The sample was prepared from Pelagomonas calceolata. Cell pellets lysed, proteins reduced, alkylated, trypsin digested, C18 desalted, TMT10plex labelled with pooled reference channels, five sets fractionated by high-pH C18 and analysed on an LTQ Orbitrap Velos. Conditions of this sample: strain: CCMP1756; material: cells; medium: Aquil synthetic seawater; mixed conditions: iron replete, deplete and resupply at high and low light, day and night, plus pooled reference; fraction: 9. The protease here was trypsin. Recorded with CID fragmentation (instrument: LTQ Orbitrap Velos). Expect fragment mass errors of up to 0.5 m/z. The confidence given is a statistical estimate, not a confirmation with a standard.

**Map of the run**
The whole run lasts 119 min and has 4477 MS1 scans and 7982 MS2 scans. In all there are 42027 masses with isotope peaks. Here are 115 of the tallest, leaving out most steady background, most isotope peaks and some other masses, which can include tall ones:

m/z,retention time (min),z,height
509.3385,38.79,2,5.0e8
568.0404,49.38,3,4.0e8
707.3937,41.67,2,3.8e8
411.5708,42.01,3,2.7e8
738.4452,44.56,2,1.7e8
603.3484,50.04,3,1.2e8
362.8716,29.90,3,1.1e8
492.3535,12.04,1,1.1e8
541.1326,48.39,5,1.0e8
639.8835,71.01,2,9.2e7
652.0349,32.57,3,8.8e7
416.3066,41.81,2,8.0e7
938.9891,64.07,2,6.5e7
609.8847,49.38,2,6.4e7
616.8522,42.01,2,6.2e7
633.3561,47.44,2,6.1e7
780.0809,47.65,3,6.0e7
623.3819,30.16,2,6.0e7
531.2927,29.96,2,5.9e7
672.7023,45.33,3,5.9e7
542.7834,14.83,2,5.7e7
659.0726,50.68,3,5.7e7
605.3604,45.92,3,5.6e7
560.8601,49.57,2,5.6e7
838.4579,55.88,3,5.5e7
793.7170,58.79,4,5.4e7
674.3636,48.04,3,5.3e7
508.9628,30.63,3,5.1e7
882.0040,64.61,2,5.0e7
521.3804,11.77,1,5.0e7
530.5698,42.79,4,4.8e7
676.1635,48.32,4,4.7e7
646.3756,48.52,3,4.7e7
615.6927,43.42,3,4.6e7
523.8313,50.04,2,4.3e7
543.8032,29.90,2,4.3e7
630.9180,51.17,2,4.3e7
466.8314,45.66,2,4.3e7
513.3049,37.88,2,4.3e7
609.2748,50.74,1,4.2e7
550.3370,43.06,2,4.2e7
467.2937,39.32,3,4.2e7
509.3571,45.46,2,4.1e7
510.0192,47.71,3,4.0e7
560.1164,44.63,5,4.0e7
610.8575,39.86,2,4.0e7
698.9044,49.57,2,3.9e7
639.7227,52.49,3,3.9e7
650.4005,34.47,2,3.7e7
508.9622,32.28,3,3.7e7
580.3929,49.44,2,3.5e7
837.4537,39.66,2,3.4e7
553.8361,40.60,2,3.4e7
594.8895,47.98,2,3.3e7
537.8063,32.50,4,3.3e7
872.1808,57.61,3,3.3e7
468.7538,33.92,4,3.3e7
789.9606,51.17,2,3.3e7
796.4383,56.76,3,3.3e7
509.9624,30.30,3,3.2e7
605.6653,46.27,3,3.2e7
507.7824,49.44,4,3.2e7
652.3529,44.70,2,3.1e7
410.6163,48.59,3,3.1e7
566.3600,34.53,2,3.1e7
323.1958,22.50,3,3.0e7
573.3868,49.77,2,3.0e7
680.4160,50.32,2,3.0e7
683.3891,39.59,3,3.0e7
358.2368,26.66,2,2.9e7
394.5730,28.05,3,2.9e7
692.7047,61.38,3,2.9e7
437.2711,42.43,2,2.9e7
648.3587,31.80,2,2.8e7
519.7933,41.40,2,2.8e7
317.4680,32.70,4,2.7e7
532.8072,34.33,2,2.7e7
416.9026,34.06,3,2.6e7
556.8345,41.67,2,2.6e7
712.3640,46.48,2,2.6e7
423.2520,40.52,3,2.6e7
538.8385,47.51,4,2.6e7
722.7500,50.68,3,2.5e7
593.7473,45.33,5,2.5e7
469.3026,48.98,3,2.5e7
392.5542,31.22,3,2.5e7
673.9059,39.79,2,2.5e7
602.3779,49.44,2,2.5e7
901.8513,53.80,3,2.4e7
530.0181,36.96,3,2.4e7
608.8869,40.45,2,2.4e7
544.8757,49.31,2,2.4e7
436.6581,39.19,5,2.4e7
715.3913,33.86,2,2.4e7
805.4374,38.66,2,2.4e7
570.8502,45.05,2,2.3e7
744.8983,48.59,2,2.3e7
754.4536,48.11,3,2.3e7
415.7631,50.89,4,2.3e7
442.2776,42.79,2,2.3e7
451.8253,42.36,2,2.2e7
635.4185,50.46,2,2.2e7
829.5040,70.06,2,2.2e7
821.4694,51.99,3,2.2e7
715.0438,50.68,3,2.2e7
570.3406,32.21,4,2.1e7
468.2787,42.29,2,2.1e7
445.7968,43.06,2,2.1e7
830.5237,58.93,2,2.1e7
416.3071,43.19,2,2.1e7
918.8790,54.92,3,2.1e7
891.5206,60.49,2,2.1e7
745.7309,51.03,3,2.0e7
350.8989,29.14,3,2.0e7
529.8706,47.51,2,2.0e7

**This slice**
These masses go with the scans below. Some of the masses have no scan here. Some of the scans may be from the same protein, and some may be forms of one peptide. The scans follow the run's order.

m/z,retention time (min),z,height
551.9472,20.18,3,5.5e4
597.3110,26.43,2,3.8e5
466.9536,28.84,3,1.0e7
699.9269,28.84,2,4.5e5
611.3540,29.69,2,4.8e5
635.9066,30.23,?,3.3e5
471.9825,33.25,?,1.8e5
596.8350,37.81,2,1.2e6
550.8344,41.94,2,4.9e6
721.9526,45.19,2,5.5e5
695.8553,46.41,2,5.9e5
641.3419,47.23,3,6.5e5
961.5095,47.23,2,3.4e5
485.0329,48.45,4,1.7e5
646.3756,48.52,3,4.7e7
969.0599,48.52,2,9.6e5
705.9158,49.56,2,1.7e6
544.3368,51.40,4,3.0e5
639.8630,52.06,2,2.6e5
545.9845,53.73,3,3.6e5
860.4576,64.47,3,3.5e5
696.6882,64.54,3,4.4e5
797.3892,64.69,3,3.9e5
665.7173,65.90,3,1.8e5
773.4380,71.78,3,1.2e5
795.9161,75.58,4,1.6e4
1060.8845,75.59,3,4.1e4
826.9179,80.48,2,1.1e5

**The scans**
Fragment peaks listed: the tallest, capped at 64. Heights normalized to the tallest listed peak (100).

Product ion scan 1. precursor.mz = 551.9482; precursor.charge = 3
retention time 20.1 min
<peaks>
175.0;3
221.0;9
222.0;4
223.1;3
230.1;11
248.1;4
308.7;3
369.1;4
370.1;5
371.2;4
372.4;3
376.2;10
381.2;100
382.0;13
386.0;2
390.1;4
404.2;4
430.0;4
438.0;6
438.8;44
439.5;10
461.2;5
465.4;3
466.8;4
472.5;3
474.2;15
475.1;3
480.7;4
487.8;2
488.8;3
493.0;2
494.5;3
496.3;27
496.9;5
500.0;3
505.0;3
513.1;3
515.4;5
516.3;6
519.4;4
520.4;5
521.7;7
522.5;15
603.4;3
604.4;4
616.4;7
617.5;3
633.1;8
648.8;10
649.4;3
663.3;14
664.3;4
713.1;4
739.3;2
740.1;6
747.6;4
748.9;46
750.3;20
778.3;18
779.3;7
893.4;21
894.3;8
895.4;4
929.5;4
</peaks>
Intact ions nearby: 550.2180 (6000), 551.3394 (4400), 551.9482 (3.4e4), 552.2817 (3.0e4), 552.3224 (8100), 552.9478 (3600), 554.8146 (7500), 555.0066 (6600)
Identified fragments: {"y5(2+)": 381.2, "y6(2+)": 438.8, "y7(2+)": 496.3, "b6": 893.4, "a5": 750.3, "b5": 778.3, "b4": 663.3, "y1": 376.2, "b6 M+1": 894.3, "b5 M+1": 779.3, "y3-NH3": 616.4, "y2-NH3": 515.4, "b2": 461.2, "b4 M+1": 664.3, "b1": 390.1, "y3-NH3 M+1": 617.5}
Top hit: [+229.1629]-C[+57.0215]ASDDDGATRK[+229.1629]
ID confidence: good
Runners-up: none found

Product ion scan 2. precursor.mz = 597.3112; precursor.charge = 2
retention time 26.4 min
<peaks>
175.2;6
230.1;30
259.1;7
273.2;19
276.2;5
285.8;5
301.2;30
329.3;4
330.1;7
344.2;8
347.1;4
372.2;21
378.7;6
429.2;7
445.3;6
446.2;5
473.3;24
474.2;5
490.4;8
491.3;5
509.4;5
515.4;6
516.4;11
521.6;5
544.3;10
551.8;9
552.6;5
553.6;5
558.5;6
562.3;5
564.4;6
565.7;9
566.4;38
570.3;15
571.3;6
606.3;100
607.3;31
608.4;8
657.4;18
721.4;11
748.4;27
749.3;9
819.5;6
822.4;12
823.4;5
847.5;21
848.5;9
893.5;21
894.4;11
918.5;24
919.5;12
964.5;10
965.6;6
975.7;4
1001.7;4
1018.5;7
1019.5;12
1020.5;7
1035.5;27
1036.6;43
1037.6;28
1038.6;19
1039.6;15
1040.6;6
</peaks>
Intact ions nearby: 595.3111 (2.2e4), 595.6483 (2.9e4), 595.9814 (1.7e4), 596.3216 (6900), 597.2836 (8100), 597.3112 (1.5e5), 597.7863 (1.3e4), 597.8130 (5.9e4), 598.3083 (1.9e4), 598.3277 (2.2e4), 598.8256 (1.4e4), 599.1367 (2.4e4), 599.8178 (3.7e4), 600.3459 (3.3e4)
Identified fragments: {"y5": 606.3, "y5 M+1": 607.3, "b1": 301.2, "b5": 748.4, "b7": 918.5, "b3": 473.3, "b6": 847.5, "y8": 893.5, "b2": 372.2, "a1": 273.2, "b4-H2O": 570.3, "b7 M+1": 919.5, "b8": 1019.5, "y7": 822.4, "y8 M+1": 894.4, "y6": 721.4, "b5 M+1": 749.3, "b6 M+1": 848.5, "a2": 344.2, "y2-NH3": 259.1, "y3-NH3": 330.1, "y4-NH3": 429.2, "b8 M+1": 1020.5, "a6": 819.5, "y1": 175.2, "b4-H2O M+1": 571.3, "a3": 445.3, "b3 M+1": 474.2, "y7 M+1": 823.4, "y2": 276.2, "y3": 347.1}
Top hit: [+229.1629]-AATDC[+57.0215]VATR
ID confidence: firm
Runners-up: none found

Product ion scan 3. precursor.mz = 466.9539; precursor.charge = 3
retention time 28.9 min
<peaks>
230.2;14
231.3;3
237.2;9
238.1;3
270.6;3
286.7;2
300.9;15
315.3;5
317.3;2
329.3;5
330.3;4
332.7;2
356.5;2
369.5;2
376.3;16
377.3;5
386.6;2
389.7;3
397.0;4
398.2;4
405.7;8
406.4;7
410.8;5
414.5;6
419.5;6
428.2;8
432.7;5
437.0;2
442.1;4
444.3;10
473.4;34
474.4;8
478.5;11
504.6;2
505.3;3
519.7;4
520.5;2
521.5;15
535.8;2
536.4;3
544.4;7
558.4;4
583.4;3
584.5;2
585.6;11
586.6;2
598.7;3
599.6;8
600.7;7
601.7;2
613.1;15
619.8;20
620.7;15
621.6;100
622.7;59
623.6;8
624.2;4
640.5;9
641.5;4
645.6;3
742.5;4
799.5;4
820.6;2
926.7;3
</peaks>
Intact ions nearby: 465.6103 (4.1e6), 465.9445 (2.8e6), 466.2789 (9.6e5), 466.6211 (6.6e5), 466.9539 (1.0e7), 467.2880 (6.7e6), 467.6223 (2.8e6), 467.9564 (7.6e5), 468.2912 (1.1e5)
Identified fragments: {"y2": 473.4, "y1": 376.3, "b3(2+)": 300.9, "y7(2+)": 478.5, "b2": 444.3, "b4-NH3": 640.5, "y2(2+)": 237.2, "y2 M+1": 474.4, "y3": 544.4, "y1 M+1": 377.3, "b4-NH3 M+1": 641.5, "y5": 742.5, "y6": 799.5, "b7": 926.7, "b3-NH3": 583.4}
Top hit: [+229.1629]-VDRGPTAPK[+229.1629]
ID confidence: firm
Runners-up: none found

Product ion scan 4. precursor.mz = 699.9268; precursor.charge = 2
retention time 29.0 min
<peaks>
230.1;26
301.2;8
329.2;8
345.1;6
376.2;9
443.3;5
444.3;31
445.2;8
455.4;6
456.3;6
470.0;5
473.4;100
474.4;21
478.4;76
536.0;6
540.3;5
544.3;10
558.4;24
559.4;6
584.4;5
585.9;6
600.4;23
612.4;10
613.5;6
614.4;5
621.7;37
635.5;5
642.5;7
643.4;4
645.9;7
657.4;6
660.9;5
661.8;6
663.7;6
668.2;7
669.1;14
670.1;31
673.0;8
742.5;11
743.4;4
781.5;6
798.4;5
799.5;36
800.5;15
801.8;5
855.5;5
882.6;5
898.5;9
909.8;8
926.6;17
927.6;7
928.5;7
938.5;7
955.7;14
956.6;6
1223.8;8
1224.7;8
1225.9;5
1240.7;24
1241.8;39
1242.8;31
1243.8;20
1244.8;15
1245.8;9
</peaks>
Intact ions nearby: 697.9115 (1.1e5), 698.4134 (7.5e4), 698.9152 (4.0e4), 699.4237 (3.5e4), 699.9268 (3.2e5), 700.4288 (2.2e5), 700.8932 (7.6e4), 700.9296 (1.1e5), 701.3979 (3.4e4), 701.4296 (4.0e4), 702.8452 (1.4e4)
The same neutral mass as scan 3, in a different charge state and at about the same time. The peaks in common include that scan's b2, b7, y1, y2, y3, y5, y6 and y7(2+).
Identified fragments: {"y2": 473.4, "y7(2+)": 478.4, "y6": 799.5, "b2": 444.3, "b3": 600.4, "y2 M+1": 474.4, "b7": 926.6, "y6 M+1": 800.5, "y7": 955.7, "y5": 742.5, "y3": 544.3, "y1": 376.2, "b2 M+1": 445.2, "b1": 329.2, "y7-NH3": 938.5, "b7 M+1": 927.6, "y2-NH3": 456.3, "y6-H2O": 781.5, "y8(2+)": 536.0, "b4": 657.4, "y2-H2O": 455.4, "y7 M+1": 956.6, "b6": 855.5, "y5 M+1": 743.4}
Top hit: [+229.1629]-VDRGPTAPK[+229.1629]
ID confidence: firm
Runners-up: none found

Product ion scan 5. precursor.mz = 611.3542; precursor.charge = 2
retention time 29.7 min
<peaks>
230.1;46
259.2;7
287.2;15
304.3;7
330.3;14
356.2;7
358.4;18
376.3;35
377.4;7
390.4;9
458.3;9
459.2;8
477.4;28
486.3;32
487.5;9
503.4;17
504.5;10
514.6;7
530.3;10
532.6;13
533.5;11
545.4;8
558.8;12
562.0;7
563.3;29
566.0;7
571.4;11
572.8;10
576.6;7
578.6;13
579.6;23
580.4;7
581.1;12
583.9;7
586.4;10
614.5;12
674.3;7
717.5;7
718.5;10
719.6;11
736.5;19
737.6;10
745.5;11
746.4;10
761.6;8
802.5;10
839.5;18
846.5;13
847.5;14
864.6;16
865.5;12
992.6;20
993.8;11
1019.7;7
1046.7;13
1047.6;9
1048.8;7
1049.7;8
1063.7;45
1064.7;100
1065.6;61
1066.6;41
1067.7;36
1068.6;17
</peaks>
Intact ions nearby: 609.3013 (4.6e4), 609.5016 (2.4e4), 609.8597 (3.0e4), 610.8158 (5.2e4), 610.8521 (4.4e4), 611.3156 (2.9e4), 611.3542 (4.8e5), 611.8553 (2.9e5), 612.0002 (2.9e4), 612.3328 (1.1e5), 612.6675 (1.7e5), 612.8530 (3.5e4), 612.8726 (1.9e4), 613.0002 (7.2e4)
Identified fragments: {"y1": 376.3, "b3": 486.3, "y2": 477.4, "y4": 736.5, "b2 or y1-H2O": 358.4, "y5": 864.6, "b1": 287.2, "a2": 330.3, "y5-NH3": 847.5, "b6": 846.5, "b4": 614.5, "b5": 745.5, "a4": 586.4, "y4-H2O": 718.5, "y4 M+1": 737.6, "b3 M+1": 487.5, "a3": 458.3, "y1 M+1": 377.4, "a1": 259.2, "a5": 717.5}
Top hit: [+229.1629]-GAQQMTK[+229.1629]
ID confidence: good
Runners-up: none found

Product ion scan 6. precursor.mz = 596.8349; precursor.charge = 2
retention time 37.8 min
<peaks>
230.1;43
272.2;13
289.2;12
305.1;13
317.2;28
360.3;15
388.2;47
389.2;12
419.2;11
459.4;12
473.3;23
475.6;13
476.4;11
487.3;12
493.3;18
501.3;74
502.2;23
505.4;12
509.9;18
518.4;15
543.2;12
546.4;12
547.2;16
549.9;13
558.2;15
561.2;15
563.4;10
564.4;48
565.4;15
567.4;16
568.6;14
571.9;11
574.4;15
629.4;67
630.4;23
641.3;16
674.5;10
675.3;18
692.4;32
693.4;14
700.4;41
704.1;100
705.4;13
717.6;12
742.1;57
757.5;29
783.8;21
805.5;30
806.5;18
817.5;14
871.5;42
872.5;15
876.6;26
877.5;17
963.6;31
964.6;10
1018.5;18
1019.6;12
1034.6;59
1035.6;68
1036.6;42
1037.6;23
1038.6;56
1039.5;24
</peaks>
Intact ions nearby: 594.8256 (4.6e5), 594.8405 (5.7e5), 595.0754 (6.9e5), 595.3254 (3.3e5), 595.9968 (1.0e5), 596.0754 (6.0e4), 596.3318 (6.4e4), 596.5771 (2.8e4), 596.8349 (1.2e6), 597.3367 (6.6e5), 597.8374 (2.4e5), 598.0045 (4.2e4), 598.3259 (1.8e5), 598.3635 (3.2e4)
Identified fragments: {"b3": 501.3, "b4": 629.4, "y5": 564.4, "b2": 388.2, "b7": 871.5, "b5": 700.4, "y6": 692.4, "y7": 805.5, "b6": 757.5, "b1": 317.2, "y8": 876.6, "b3 M+1": 502.2, "a3": 473.3, "b4 M+1": 630.4, "b8": 1018.5, "y4": 493.3, "y7 M+1": 806.5, "y8 M+1": 877.5, "a2": 360.3, "y5 M+1": 565.4, "b7 M+1": 872.5, "y6 M+1": 693.4, "y2-NH3": 305.1, "b2 M+1": 389.2, "a1": 289.2, "b8 M+1": 1019.6, "y3-NH3": 419.2}
Top hit: [+229.1629]-SAIQAGNFR
ID confidence: firm
Runners-up: none found

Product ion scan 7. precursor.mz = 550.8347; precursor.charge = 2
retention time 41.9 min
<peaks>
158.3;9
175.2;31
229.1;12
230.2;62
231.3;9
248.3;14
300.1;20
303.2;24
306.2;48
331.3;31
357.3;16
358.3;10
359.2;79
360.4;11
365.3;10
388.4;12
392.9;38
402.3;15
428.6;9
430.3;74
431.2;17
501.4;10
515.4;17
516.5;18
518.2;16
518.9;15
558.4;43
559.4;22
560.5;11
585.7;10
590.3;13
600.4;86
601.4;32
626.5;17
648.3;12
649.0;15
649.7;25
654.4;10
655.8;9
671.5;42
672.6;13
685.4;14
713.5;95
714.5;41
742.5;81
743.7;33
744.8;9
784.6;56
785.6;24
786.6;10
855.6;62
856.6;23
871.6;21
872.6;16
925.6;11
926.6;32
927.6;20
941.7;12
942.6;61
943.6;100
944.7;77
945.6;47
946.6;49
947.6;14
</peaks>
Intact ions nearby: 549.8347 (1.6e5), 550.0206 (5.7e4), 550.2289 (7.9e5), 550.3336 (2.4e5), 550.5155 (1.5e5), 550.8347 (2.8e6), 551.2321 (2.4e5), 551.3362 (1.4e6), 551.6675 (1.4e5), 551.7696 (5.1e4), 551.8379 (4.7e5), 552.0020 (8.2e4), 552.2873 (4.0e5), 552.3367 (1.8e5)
Identified fragments: {"b5": 713.5, "b4": 600.4, "y8": 742.5, "b1": 359.2, "b2": 430.3, "b7": 855.6, "b6": 784.6, "y6": 558.4, "y7": 671.5, "b5 M+1": 714.5, "y8 M+1": 743.7, "b4 M+1": 601.4, "b8": 926.6, "a1": 331.3, "y1": 175.2, "b6 M+1": 785.6, "b7 M+1": 856.6, "y6 M+1": 559.4, "b8 M+1": 927.6, "a3": 515.4, "b2 M+1": 431.2, "a2": 402.3, "y7 M+1": 672.6, "y4": 388.4, "b1 M+1": 360.4, "y5": 501.4, "y7-NH3": 654.4}
Top hit: [+229.1629]-EALGLAAAR
ID confidence: firm
Runners-up: none found

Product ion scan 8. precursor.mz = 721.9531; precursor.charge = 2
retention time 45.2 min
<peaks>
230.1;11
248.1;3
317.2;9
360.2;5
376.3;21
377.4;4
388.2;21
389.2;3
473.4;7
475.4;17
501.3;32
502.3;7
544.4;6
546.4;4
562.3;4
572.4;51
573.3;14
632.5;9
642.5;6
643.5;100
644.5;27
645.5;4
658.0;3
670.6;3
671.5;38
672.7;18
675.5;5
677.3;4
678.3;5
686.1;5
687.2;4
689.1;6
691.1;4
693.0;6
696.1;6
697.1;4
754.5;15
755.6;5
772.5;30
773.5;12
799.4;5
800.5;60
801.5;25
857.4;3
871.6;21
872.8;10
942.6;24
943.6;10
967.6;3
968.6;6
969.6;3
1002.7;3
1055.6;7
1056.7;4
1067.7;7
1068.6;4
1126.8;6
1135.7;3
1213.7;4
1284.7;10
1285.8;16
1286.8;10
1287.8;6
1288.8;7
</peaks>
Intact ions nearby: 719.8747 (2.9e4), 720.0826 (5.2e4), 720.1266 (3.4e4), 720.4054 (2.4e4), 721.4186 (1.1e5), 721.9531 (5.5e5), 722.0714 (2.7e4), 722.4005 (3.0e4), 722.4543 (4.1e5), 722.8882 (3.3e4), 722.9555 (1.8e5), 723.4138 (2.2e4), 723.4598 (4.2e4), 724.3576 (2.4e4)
Identified fragments: {"y4": 643.5, "b6": 800.5, "b4": 572.4, "b5": 671.5, "b3": 501.3, "y5": 772.5, "y4 M+1": 644.5, "b6 M+1": 801.5, "y7": 942.6, "b2": 388.2, "y1": 376.3, "y6": 871.6, "b5 M+1": 672.7, "y2": 475.4, "y5-H2O": 754.5, "b4 M+1": 573.3, "y5 M+1": 773.5, "y7 M+1": 943.6, "b1": 317.2, "b3 M+1": 502.3, "y8": 1055.6, "a3": 473.4, "b9": 1067.7, "b8": 968.6, "y9": 1126.8, "a4": 544.4, "a2": 360.2, "y5-H2O M+1": 755.6, "y1 M+1": 377.4, "y3": 546.4, "b9 M+1": 1068.6, "y8 M+1": 1056.7, "b2 M+1": 389.2, "b8 M+1": 969.6}
Top hit: [+229.1629]-SALAVEPAVK[+229.1629]
ID confidence: firm
Runners-up: none found

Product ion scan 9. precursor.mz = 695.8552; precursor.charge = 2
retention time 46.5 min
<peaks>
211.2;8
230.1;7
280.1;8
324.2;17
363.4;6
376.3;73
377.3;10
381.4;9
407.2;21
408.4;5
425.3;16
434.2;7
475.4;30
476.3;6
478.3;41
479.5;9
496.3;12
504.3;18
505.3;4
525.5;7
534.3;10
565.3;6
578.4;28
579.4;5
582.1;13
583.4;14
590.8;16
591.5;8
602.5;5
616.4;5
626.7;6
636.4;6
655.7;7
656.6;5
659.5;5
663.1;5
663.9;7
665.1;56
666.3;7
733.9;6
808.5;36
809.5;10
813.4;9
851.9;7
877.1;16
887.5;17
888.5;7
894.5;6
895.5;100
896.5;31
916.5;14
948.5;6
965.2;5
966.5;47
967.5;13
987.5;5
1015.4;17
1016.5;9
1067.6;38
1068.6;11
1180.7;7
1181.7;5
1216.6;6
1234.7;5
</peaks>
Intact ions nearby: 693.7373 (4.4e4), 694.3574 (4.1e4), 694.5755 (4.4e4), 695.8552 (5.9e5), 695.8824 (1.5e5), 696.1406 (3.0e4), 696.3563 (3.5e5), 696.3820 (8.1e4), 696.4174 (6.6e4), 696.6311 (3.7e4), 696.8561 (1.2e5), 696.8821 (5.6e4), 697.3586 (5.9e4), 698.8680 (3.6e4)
Identified fragments: no ion series assigned
Top hit: unknown

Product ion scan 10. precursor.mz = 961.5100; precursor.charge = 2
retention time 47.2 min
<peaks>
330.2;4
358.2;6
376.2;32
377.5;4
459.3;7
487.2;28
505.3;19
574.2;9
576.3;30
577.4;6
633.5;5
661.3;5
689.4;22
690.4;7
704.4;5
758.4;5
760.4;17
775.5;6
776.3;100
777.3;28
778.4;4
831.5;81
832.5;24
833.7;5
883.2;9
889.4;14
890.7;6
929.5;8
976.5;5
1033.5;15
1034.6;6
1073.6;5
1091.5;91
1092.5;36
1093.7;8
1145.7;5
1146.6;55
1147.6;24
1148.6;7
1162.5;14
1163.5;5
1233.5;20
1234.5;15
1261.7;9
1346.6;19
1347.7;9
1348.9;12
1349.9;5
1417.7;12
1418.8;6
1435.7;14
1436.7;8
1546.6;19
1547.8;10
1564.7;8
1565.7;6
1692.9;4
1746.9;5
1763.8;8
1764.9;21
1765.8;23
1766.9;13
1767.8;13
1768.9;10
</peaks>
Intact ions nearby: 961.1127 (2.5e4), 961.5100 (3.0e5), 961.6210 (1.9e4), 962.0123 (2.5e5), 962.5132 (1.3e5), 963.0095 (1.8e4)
Identified fragments: {"b6": 776.3, "b9": 1091.5, "y6": 831.5, "y9": 1146.6, "b9 M+1": 1092.5, "y1": 376.2, "y3": 576.3, "b3": 487.2, "b6 M+1": 777.3, "y6 M+1": 832.5, "y9 M+1": 1147.6, "y4": 689.4, "b11": 1233.5, "y2": 505.3, "b12": 1346.6, "b14": 1546.6, "y5": 760.4, "y8": 1033.5, "b11 M+1": 1234.5, "b7": 889.4, "b10": 1162.5, "y12": 1435.7, "b13 or y12-H2O": 1417.7, "b14 M+1": 1547.8, "b4": 574.2, "b12 M+1": 1347.7, "y10": 1261.7, "y7-NH3": 929.5, "y13": 1564.7, "y12 M+1": 1436.7, "a3": 459.3, "y4 M+1": 690.4, "y13 M+1": 1565.7, "y3 M+1": 577.4, "y8 M+1": 1034.6, "b5": 661.3, "b6-H2O": 758.4, "b8": 976.5, "b10 M+1": 1163.5, "a2": 330.2}
Top hit: [+229.1629]-GAESSDLSDAALAEK[+229.1629]
ID confidence: firm
Runners-up: none found

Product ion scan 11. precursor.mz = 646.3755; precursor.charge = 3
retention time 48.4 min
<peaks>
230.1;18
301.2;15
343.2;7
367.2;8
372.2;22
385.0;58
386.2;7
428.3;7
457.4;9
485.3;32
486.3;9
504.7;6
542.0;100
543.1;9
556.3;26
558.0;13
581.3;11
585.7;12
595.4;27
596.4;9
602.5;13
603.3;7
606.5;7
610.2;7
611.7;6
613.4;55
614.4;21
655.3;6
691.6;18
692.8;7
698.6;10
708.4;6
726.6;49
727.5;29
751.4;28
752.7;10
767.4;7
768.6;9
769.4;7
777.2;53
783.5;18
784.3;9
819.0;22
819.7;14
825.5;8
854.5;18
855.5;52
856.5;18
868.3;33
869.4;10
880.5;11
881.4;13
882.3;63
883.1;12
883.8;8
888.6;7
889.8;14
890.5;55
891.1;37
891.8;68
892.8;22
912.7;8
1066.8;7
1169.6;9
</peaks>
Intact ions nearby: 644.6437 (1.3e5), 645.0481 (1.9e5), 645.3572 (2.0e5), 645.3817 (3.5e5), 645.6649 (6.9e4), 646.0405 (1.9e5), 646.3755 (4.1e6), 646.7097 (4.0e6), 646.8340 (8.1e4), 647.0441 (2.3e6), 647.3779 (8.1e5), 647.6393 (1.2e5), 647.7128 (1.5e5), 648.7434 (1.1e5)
Identified fragments: {"y10(2+)": 542.0, "b16(2+)": 882.3, "y3 or y7(2+)": 385.0, "b5": 613.4, "b14(2+)": 777.2, "b7": 855.5, "b6 or y14(2+)": 726.6, "b3": 485.3, "y7-NH3": 751.4, "b5-H2O": 595.4, "b4": 556.3, "y16(2+)": 819.0, "b2": 372.2, "b5 M+1": 614.4, "b7 M+1": 856.5, "y15(2+)": 783.5, "y13(2+)": 691.6, "b1": 301.2, "y8-NH3": 880.5, "y5-NH3": 581.3, "b5-H2O M+1": 596.4, "b10": 1169.6, "b3 M+1": 486.3, "y3-H2O": 367.2, "b15(2+)": 825.5, "y11(2+)": 606.5, "b7(2+)": 428.3, "b6-H2O": 708.4, "y6": 655.3}
Top hit: [+229.1629]-AAIAGLEGQELGGRPLR
ID confidence: firm
Runners-up: none found

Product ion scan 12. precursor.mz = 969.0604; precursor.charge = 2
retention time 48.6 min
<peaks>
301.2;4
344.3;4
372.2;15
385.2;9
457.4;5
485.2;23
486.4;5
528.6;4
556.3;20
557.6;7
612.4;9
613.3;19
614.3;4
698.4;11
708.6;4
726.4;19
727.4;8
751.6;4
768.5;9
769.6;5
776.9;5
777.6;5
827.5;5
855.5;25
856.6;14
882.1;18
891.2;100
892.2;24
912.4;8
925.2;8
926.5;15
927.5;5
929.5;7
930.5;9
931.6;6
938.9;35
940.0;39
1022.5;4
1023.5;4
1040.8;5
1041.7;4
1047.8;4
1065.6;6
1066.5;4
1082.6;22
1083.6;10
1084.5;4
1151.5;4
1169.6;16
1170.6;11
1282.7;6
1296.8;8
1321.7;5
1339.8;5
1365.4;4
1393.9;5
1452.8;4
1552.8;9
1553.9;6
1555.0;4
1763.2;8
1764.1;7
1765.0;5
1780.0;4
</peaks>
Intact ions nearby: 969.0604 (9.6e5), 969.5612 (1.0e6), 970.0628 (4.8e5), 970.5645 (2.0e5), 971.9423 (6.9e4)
The same neutral mass as scan 11, in a different charge state and at about the same time. Recurring here: scan 11's b2, b3, b4, b5, b7, b10, b14(2+) and b16(2+).
Identified fragments: {"b7": 855.5, "b3": 485.2, "y10": 1082.6, "b4": 556.3, "b5": 613.3, "b6": 726.4, "b16(2+)": 882.1, "b10": 1169.6, "b2": 372.2, "b7 M+1": 856.6, "b10 M+1": 1170.6, "a6": 698.4, "y10 M+1": 1083.6, "b14": 1552.8, "y3": 385.2, "y7": 768.5, "b6 M+1": 727.4, "b8": 912.4, "y10-NH3": 1065.6, "b14 M+1": 1553.9, "b11": 1282.7, "b3 M+1": 486.4, "b12-H2O": 1321.7, "y7 M+1": 769.6, "b12": 1339.8, "a7": 827.5, "b14(2+)": 776.9, "b5 M+1": 614.3, "b9-H2O": 1022.5, "b1": 301.2, "a2": 344.3, "y10-NH3 M+1": 1066.5, "y7-NH3": 751.6, "y14": 1452.8, "b10-H2O": 1151.5}
Top hit: [+229.1629]-AAIAGLEGQELGGRPLR
ID confidence: firm
Runners-up: none found

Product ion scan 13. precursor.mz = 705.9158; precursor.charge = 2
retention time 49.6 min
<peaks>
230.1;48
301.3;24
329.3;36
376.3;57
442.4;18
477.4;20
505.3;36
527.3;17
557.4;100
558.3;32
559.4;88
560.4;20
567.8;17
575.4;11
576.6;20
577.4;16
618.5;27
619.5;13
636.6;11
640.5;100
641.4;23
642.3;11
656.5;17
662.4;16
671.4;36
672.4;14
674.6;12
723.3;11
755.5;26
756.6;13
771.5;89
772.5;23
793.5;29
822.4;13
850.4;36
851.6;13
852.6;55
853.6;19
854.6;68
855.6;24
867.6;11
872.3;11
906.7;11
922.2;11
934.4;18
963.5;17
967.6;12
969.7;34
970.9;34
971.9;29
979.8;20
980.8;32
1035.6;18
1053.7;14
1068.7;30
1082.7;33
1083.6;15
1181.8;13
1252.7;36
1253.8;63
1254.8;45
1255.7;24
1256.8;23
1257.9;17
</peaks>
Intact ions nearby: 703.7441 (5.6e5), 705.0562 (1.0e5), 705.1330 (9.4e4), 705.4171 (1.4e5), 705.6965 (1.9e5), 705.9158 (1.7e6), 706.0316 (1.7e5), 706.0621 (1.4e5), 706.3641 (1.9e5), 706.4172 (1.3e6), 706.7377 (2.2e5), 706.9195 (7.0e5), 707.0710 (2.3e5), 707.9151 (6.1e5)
Identified fragments: {"y3": 640.5, "b3": 557.4, "b5": 771.5, "y5": 854.6, "y1": 376.3, "b1": 329.3, "y6": 969.7, "y7": 1082.7, "b3 M+1": 558.3, "y4": 755.5, "y5 M+1": 855.6, "a1": 301.3, "b5 M+1": 772.5, "y3 M+1": 641.4, "y2": 477.4, "b7": 1035.6, "b2": 442.4, "b6": 934.4, "b4": 656.5, "y7 M+1": 1083.6, "y4 M+1": 756.6}
Top hit: [+229.1629]-VIDVDYTK[+229.1629]
ID confidence: firm
Runners-up: none found

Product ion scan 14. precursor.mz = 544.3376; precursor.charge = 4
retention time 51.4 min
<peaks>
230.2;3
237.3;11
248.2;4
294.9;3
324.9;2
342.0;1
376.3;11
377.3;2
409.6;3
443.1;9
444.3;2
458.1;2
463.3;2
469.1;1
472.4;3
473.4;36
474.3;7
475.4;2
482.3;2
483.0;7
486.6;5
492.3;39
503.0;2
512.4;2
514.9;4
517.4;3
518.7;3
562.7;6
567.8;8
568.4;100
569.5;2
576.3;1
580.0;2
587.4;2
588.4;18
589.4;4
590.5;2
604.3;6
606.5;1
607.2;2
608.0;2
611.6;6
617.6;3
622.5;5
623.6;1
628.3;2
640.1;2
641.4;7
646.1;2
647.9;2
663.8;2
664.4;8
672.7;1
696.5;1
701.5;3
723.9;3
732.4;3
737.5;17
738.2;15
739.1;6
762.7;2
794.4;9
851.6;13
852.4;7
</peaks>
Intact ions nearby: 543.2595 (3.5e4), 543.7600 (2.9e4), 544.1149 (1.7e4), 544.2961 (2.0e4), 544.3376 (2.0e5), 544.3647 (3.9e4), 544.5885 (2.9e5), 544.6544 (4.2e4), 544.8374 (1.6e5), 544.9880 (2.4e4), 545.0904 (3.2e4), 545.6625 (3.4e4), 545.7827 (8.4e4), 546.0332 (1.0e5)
Identified fragments: {"b10(3+)": 568.4, "b8(3+)": 492.3, "y2": 473.4, "y3": 588.4, "b8(2+)": 737.5, "b10(2+)": 851.6, "y1": 376.3, "y2(2+)": 237.3, "y11(2+) or b9(2+)": 794.4, "b7(3+)": 443.1, "b7(2+)": 664.4, "y2 M+1": 474.3, "y3 M+1": 589.4, "y4": 701.5, "y1 M+1": 377.3}
Top hit: [+229.1629]-K[+229.1629]RLDQINFLDPK[+229.1629]
ID confidence: good
Runners-up: none found

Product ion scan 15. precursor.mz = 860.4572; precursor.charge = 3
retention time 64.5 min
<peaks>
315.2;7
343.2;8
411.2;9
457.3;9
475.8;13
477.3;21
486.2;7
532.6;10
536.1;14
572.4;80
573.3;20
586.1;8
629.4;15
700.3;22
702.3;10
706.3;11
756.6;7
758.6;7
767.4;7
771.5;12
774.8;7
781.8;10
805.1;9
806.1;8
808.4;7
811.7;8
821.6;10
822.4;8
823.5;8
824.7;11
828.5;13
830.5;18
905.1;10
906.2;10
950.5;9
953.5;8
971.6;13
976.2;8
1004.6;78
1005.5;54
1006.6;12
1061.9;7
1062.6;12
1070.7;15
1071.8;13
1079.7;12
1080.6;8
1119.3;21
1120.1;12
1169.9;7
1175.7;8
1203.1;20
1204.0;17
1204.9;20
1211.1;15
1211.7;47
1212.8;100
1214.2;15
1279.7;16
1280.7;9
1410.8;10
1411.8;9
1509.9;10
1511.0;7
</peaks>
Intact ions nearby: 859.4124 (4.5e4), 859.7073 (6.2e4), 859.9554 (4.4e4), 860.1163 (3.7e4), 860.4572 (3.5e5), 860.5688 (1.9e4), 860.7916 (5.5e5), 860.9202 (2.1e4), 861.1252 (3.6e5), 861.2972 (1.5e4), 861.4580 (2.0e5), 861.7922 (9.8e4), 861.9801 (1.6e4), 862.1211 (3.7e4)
Identified fragments: {"b3": 572.4, "y16(2+)": 1004.6, "b5": 700.3, "y18(2+)": 1119.3, "b3 M+1": 573.3, "b18(2+)": 1203.1, "y8": 1279.7, "b4": 629.4, "b9": 1070.7, "b9(2+)": 536.1, "b8": 971.6, "y5(2+)": 475.8, "b9 M+1": 1071.8, "b6": 771.5, "y6": 1079.7, "y9(2+)": 706.3, "y4": 821.6, "y10": 1509.9, "y13(2+)": 905.1, "y9": 1410.8, "y5": 950.5, "y9 M+1": 1411.8, "y11(2+)": 805.1, "b2": 457.3, "y8 M+1": 1280.7, "b1": 343.2, "y15(2+)": 976.2, "y7-NH3": 1175.7, "y6 M+1": 1080.6, "b8-H2O": 953.5, "y17(2+)": 1061.9, "b8(2+)": 486.2, "b10": 1169.9, "y10 M+1": 1511.0}
Top hit: [+229.1629]-LNDGAASLVVMSLEEC[+57.0215]EK[+229.1629]R
ID confidence: firm
Runners-up: none found

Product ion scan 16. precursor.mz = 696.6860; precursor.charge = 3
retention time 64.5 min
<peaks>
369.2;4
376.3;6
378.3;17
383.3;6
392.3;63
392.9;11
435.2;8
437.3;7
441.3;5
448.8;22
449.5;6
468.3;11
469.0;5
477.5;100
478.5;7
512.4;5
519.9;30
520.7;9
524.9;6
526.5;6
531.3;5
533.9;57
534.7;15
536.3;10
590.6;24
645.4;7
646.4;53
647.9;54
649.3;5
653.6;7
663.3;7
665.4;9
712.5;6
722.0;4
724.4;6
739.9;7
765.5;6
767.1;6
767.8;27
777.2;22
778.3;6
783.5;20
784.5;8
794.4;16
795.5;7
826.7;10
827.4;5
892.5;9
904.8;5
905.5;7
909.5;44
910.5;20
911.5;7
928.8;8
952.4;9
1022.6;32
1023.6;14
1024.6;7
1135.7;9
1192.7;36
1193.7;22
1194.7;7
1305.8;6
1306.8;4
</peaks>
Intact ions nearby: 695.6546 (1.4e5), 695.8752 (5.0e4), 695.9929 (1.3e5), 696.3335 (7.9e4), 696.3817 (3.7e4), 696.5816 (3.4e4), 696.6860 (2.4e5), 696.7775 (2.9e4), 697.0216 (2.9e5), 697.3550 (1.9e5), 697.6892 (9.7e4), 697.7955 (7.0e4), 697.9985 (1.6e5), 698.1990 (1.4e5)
Identified fragments: {"b7(2+)": 477.5, "b5(2+)": 392.3, "b8(2+)": 533.9, "b10(2+)": 647.9, "b4": 646.4, "y7": 909.5, "y10": 1192.7, "y8": 1022.6, "y13(3+)": 519.9, "b9(2+)": 590.6, "b6(2+)": 448.8, "b12(2+)": 777.2, "y10 M+1": 1193.7, "y7 M+1": 910.5, "b5": 783.5, "y6": 794.4, "y8 M+1": 1023.6, "b13(2+)": 826.7, "y4": 536.3, "y9": 1135.7, "y5": 665.4, "b5 M+1": 784.5, "y3": 437.3, "y6 M+1": 795.5, "y11(2+)": 653.6, "b8-H2O(2+)": 524.9, "b11(2+)": 712.5, "y11": 1305.8, "b5-H2O": 765.5, "b3": 531.3, "y11 M+1": 1306.8, "y12(2+)": 722.0}
Top hit: [+229.1629]-AVMDHLGLLDEEVMMR
ID confidence: firm
Runners-up: none found

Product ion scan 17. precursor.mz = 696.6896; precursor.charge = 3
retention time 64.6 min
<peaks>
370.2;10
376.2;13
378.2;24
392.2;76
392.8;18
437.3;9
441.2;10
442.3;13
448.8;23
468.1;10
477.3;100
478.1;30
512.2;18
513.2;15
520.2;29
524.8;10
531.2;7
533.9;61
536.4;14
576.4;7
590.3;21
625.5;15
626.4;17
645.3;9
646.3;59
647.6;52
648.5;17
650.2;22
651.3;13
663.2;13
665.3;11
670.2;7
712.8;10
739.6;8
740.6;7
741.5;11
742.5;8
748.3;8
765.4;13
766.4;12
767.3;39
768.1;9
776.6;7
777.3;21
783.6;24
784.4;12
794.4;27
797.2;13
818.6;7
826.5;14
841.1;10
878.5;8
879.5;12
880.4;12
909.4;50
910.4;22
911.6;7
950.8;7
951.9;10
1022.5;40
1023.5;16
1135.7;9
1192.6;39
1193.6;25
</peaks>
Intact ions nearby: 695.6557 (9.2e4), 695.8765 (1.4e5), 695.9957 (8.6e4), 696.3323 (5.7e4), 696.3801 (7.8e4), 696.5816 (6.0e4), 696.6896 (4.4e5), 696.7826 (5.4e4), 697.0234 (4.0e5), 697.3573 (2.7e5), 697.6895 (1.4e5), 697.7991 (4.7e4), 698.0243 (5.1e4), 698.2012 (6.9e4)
Same precursor as scan 16 and at about the same time. Recurring here: that scan's y4, y5, y6, y7, y8, y9, y10 and y13(3+).
Identified fragments: {"b7(2+)": 477.3, "b5(2+)": 392.2, "b8(2+)": 533.9, "b4": 646.3, "b10(2+)": 647.6, "y7": 909.4, "y8": 1022.5, "y10": 1192.6, "y13(3+)": 520.2, "y6": 794.4, "y10 M+1": 1193.6, "b6(2+)": 448.8, "y7 M+1": 910.4, "b9(2+)": 590.3, "y8 M+1": 1023.5, "y4": 536.4, "b13(2+)": 826.5, "b5-H2O": 765.4, "y5": 665.3, "b8-H2O(2+)": 524.8, "y3": 437.3, "y9": 1135.7, "b6-H2O": 878.5, "b3": 531.2}
Top hit: [+229.1629]-AVMDHLGLLDEEVMMR
ID confidence: firm
Runners-up: none found

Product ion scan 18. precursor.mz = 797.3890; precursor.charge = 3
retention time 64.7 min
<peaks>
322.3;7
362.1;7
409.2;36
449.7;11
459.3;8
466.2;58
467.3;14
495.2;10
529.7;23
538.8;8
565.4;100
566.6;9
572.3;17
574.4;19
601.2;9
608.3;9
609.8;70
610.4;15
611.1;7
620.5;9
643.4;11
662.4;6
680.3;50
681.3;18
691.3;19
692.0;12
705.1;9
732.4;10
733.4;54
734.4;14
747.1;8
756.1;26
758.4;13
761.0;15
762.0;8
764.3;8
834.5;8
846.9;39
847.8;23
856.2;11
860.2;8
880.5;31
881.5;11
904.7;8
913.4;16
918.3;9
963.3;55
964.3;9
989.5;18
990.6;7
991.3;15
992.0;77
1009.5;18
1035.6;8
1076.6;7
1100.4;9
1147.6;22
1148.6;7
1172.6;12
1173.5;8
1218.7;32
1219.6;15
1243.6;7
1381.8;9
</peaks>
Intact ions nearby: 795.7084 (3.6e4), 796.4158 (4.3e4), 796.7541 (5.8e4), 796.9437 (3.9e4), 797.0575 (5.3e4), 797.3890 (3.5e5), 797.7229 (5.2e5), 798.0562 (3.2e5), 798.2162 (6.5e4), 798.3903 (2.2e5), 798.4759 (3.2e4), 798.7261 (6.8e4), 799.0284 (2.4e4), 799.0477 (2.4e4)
Identified fragments: {"y5": 565.4, "b17(2+)": 992.0, "b10(2+)": 609.8, "y4": 466.2, "b16(2+)": 963.3, "y6": 680.3, "b14-H2O(2+)": 846.9, "y3": 409.2, "b10": 1218.7, "y8": 880.5, "b12(2+)": 756.1, "b9": 1147.6, "b11(2+)": 691.3, "b9(2+)": 574.4, "y9": 1009.5, "b7": 989.5, "y6 M+1": 681.3, "b3": 572.3, "b15(2+)": 913.4, "b10 M+1": 1219.6, "y4 M+1": 467.3, "b5": 758.4, "y10": 1172.6, "y8 M+1": 881.5, "b4": 643.4, "b14(2+)": 856.2, "b7(2+)": 495.2, "y5 M+1": 566.6, "b11": 1381.8, "b2": 459.3, "b12-H2O(2+)": 747.1, "y10 M+1": 1173.5, "b8(2+)": 538.8, "y11": 1243.6, "b9 M+1": 1148.6, "b8": 1076.6, "b7 M+1": 990.6, "y6-H2O": 662.4}
Top hit: [+229.1629]-QTIADC[+57.0215]ASAAYESLDVGSFR
ID confidence: firm
Runners-up: none found

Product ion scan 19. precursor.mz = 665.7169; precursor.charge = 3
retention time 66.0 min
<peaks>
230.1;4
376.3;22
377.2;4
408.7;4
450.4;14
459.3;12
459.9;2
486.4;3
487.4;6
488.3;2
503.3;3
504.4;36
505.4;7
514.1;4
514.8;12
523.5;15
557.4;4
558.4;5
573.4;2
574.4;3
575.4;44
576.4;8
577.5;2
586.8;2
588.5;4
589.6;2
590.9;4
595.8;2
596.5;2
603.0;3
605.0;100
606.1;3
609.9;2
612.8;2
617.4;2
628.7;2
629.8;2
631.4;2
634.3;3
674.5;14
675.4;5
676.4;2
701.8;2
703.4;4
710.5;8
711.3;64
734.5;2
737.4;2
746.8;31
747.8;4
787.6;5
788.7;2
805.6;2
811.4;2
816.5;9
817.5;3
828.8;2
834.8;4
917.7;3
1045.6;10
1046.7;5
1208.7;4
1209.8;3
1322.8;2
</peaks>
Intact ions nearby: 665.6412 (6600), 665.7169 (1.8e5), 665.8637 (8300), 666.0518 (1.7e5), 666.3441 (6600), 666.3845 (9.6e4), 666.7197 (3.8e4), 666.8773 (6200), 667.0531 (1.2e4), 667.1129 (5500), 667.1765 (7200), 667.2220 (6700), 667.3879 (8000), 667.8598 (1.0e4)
Identified fragments: {"b9(2+)": 605.0, "b11(2+)": 711.3, "y3": 575.4, "y2": 504.4, "b12(2+)": 746.8, "y1": 376.3, "b8(2+)": 523.5, "y4": 674.5, "b7-H2O(2+)": 450.4, "b7(2+)": 459.3, "b8": 1045.6, "b6": 816.5, "y3 M+1": 576.4, "y2 M+1": 505.4, "y2-NH3": 487.4, "b8 M+1": 1046.7, "y3-NH3": 558.4, "y5": 787.6, "b4": 588.5, "b5": 703.4, "b9": 1208.7, "y1 M+1": 377.2, "y3-H2O": 557.4, "b7": 917.7, "b6 M+1": 817.5, "b9 M+1": 1209.8, "y2-H2O": 486.4, "b9-H2O(2+)": 595.8, "b12-H2O(2+)": 737.4, "y5 M+1": 788.7, "b4 M+1": 589.6, "y2-NH3 M+1": 488.3}
Top hit: [+229.1629]-AMGVDLTQYLVAQK[+229.1629]
ID confidence: firm
Runners-up: none found

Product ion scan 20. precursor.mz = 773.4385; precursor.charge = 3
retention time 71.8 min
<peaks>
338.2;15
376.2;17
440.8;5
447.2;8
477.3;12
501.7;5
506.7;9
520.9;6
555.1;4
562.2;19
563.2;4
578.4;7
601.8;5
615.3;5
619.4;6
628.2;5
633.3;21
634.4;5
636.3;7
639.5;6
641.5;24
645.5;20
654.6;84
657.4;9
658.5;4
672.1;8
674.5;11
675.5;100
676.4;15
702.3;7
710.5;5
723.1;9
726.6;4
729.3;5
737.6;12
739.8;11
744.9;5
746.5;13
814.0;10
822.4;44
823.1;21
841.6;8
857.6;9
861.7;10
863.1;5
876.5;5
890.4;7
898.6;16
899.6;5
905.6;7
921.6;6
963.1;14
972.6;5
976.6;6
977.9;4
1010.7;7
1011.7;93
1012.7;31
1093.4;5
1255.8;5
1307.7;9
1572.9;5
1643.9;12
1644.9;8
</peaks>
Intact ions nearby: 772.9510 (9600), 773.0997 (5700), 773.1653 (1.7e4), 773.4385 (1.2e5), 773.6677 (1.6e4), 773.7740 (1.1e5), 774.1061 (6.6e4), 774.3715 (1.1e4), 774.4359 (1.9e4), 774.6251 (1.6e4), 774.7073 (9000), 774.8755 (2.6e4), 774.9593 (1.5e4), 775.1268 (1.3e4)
Identified fragments: {"y4": 675.5, "b8": 1011.7, "y10(2+)": 654.6, "b14(2+)": 822.4, "b8 M+1": 1012.7, "b4": 641.5, "y10-H2O(2+)": 645.5, "y1": 376.2, "b7": 898.6, "y4 M+1": 676.4, "y4(2+)": 338.2, "b17-H2O(2+)": 963.1, "y5": 746.5, "y2": 477.3, "b14": 1643.9, "y12(2+)": 739.8, "y4-H2O": 657.4, "y10": 1307.7, "b14 M+1": 1644.9, "b6": 841.6, "b11(2+)": 672.1, "y3": 578.4, "y7": 976.6, "b16(2+)": 921.6, "b10-H2O(2+)": 619.4, "b7 M+1": 899.6, "b10": 1255.8, "b13": 1572.9, "b9(2+)": 555.1, "y4-H2O M+1": 658.5, "a5": 726.6}
Top hit: [+229.1629]-LQGLLSGLPFSDDAPTTK[+229.1629]
ID confidence: firm
Runners-up: none found

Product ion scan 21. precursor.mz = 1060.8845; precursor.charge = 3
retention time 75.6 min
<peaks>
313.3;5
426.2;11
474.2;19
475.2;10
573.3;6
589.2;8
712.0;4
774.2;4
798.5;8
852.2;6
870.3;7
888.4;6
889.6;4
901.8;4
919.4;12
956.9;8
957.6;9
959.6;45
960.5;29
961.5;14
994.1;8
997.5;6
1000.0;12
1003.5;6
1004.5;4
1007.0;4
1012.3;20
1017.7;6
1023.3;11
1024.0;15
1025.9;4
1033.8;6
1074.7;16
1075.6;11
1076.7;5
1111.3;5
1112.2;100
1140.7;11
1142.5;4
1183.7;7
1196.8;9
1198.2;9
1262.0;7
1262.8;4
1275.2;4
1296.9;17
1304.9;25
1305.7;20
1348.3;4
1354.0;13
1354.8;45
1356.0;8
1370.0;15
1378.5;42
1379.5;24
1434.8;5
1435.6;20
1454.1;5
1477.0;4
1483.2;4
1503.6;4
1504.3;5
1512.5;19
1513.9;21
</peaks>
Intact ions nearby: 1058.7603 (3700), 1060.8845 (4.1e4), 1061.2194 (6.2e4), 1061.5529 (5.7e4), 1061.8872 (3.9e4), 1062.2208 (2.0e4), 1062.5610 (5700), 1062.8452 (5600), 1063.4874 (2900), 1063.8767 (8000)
Identified fragments: {"y9": 959.6, "y22(2+)": 1378.5, "y9 M+1": 960.5, "y21(2+)": 1304.9, "y4": 474.2, "b21(2+)": 1296.9, "y10": 1074.7, "b22(2+)": 1354.0, "y22(3+)": 919.4, "y25(3+)": 1023.3, "b4": 426.2, "y19(2+)": 1196.8, "y19(3+)": 798.5, "y5": 589.2, "y23(3+)": 956.9, "y13(2+)": 852.2, "b5": 573.3, "y8": 888.4, "y23(2+)": 1434.8, "b3": 313.3, "y12(2+)": 774.2, "b10-NH3": 1142.5, "y8 M+1": 889.6}
Top hit: [+42.0106]-AAQLFSELEQTFARK[+229.1629]DDAAVEDVVTR
ID confidence: firm
Runners-up: none found

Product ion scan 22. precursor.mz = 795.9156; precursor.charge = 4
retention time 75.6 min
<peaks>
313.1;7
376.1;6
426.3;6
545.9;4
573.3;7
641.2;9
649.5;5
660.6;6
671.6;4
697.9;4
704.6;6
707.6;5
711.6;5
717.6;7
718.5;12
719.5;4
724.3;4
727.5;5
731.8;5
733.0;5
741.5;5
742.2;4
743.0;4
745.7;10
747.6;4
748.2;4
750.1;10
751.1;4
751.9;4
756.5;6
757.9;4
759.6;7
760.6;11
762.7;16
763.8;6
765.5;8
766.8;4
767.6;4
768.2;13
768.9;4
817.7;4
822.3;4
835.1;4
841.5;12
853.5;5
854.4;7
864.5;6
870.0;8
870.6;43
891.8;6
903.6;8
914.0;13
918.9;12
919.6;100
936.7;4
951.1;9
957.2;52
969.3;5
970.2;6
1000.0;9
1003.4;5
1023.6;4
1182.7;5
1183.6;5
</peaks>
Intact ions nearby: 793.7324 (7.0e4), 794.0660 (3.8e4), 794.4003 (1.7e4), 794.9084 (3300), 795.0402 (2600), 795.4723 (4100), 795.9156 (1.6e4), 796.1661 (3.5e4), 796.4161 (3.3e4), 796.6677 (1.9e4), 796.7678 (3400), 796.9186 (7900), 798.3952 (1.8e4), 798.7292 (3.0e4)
The same neutral mass as scan 21, at another charge and at about the same time. Recurring here: scan 21's b3, b4, b5, y22(3+) and y23(3+).
Identified fragments: {"y22(3+)": 919.6, "y23(3+)": 957.2, "y21(3+) or y8-H2O": 870.6, "y20(3+)": 841.5, "y6": 718.5, "y18(3+)": 760.6, "y23-H2O(3+)": 951.1, "y15(3+)": 641.2, "b22(3+)": 903.6, "b5": 573.3, "b3": 313.1, "b4": 426.3, "b19(2+)": 1182.7, "y6 M+1": 719.5}
Top hit: [+42.0106]-AAQLFSELEQTFARK[+229.1629]DDAAVEDVVTR
ID confidence: good
Runners-up: none found

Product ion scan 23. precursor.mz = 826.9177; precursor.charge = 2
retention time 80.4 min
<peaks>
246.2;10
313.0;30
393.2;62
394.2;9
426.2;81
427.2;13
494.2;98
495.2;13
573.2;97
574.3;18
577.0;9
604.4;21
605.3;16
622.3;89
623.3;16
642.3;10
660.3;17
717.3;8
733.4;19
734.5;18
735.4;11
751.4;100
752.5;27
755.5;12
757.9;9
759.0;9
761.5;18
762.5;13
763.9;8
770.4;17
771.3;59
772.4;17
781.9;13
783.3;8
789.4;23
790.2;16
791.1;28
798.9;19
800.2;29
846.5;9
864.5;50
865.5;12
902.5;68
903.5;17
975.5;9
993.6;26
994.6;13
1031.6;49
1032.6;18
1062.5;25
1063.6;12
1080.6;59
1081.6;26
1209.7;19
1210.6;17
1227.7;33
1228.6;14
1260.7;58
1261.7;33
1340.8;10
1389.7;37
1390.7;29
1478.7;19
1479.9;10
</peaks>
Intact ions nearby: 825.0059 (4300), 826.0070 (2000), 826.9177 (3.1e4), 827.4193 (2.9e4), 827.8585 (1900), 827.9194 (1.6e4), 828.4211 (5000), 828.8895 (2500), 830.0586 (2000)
Against scan 21, the neutral mass is about 1527.81 Da lighter. Recurring here: scan 21's b3, b4 and b5.
Identified fragments: {"y6": 751.4, "y4": 494.2, "b5": 573.2, "y5": 622.3, "b4": 426.2, "b8": 902.5, "y3": 393.2, "b7-H2O": 771.3, "y9": 1080.6, "b11": 1260.7, "y7": 864.5, "b9": 1031.6, "b12-H2O": 1389.7, "y10": 1227.7, "b11 M+1": 1261.7, "b3": 313.0, "y6 M+1": 752.5, "y9 M+1": 1081.6, "y8": 993.6, "y9-H2O": 1062.5, "b7": 789.4, "y5-H2O": 604.4, "y6-H2O": 733.4, "b13": 1478.7, "b9 M+1": 1032.6, "b5 M+1": 574.3, "b8 M+1": 903.5, "b6": 660.3, "y13(2+)": 770.4, "y5 M+1": 623.3, "y10 M+1": 1228.6, "b4 M+1": 427.2, "y8 M+1": 994.6, "y4 M+1": 495.2, "y7 M+1": 865.5, "b13 M+1": 1479.9, "y11": 1340.8, "b6-H2O": 642.3, "y2": 246.2, "y8-H2O": 975.5, "y7-H2O": 846.5, "y3 M+1": 394.2}
Top hit: [+42.0106]-AAQLFSELEQTFAR
ID confidence: firm
Runners-up: none found

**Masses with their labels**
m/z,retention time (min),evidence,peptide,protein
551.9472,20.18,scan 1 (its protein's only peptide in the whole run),[+229.1629]-C[+57.0215]ASDDDGATRK[+229.1629],non-specific serine/threonine protein kinase (A0A7S4A7J0) (rests on one peptide)
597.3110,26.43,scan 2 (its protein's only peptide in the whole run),[+229.1629]-AATDC[+57.0215]VATR,tRNA-binding domain-containing protein (A0A7S3ZYB8) (rests on one peptide)
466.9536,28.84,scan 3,[+229.1629]-VDRGPTAPK[+229.1629],RRM domain-containing protein (A0A6S8QG90)
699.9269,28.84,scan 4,[+229.1629]-VDRGPTAPK[+229.1629],RRM domain-containing protein (A0A6S8QG90)
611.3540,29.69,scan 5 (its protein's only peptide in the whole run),[+229.1629]-GAQQMTK[+229.1629],Uncharacterized protein (A0A7S4E9B6) (rests on one peptide)
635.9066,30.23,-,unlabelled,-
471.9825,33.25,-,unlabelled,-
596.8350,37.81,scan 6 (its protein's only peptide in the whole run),[+229.1629]-SAIQAGNFR,Uncharacterized protein (A0A8J2S452) (rests on one peptide)
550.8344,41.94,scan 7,[+229.1629]-EALGLAAAR,Glycosyltransferase 2-like domain-containing protein (A0A7S3ZUS0)
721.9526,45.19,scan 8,[+229.1629]-SALAVEPAVK[+229.1629],Uncharacterized protein (A0A7S3ZMA6)
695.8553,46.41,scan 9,unlabelled,-
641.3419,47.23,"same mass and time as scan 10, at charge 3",[+229.1629]-GAESSDLSDAALAEK[+229.1629],Uncharacterized protein (A0A7S3ZMA6)
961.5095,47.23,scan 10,[+229.1629]-GAESSDLSDAALAEK[+229.1629],Uncharacterized protein (A0A7S3ZMA6)
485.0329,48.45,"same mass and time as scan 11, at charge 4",[+229.1629]-AAIAGLEGQELGGRPLR,RRM domain-containing protein (A0A6S8QG90)
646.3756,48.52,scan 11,[+229.1629]-AAIAGLEGQELGGRPLR,RRM domain-containing protein (A0A6S8QG90)
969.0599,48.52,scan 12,[+229.1629]-AAIAGLEGQELGGRPLR,RRM domain-containing protein (A0A6S8QG90)
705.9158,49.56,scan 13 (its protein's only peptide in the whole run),[+229.1629]-VIDVDYTK[+229.1629],ATP-dependent Clp protease proteolytic subunit (A0A8J2X3B1) (rests on one peptide)
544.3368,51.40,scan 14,[+229.1629]-K[+229.1629]RLDQINFLDPK[+229.1629],Glycosyltransferase 2-like domain-containing protein (A0A7S3ZUS0)
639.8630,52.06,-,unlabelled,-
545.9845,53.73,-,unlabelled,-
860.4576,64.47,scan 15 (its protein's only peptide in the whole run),[+229.1629]-LNDGAASLVVMSLEEC[+57.0215]EK[+229.1629]R,acetyl-CoA C-acetyltransferase (A0A7S4EE79) (rests on one peptide)
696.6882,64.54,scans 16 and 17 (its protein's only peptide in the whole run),[+229.1629]-AVMDHLGLLDEEVMMR,Assimilatory sulfite reductase (ferredoxin) (A0A7S3ZWP3) (rests on one peptide)
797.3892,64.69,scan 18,[+229.1629]-QTIADC[+57.0215]ASAAYESLDVGSFR,CSN8/PSMD8/EIF3K domain-containing protein (A0A8J2X384)
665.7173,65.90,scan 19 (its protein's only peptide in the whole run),[+229.1629]-AMGVDLTQYLVAQK[+229.1629],Lipoyl-binding domain-containing protein (A0A8J2SBT2) (rests on one peptide)
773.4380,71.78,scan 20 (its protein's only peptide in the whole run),[+229.1629]-LQGLLSGLPFSDDAPTTK[+229.1629],Glucosidase 2 subunit beta (A0A6S8UGI9) (rests on one peptide)
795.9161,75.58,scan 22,[+42.0106]-AAQLFSELEQTFARK[+229.1629]DDAAVEDVVTR,CSN8/PSMD8/EIF3K domain-containing protein (A0A8J2X384)
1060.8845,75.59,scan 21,[+42.0106]-AAQLFSELEQTFARK[+229.1629]DDAAVEDVVTR,CSN8/PSMD8/EIF3K domain-containing protein (A0A8J2X384)
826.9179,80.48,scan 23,[+42.0106]-AAQLFSELEQTFAR,CSN8/PSMD8/EIF3K domain-containing protein (A0A8J2X384)

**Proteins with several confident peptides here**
- Scans 3, 4, 11 and 12: 2 peptides of RRM domain-containing protein (PCAL00307_LOCUS176, A0A6S8QG90). These scans cover residues 90-98 and 181-197 of its 204 residues.
- Scans 7 and 14: 2 peptides of Glycosyltransferase 2-like domain-containing protein (PCAL00307_LOCUS9876, A0A7S3ZUS0). These scans cover residues 120-128 and 274-285 of its 298 residues.
- Scans 8 and 10: 2 peptides of Uncharacterized protein (PCAL00307_LOCUS3164, A0A7S3ZMA6). These scans cover residues 198-207 and 317-331 of its 336 residues.
- Scans 18, 21, 22 and 23: 3 peptides of CSN8/PSMD8/EIF3K domain-containing protein (PECAL_6P02840, A0A8J2X384). These scans cover residues 2-27 and 169-188 of its 250 residues.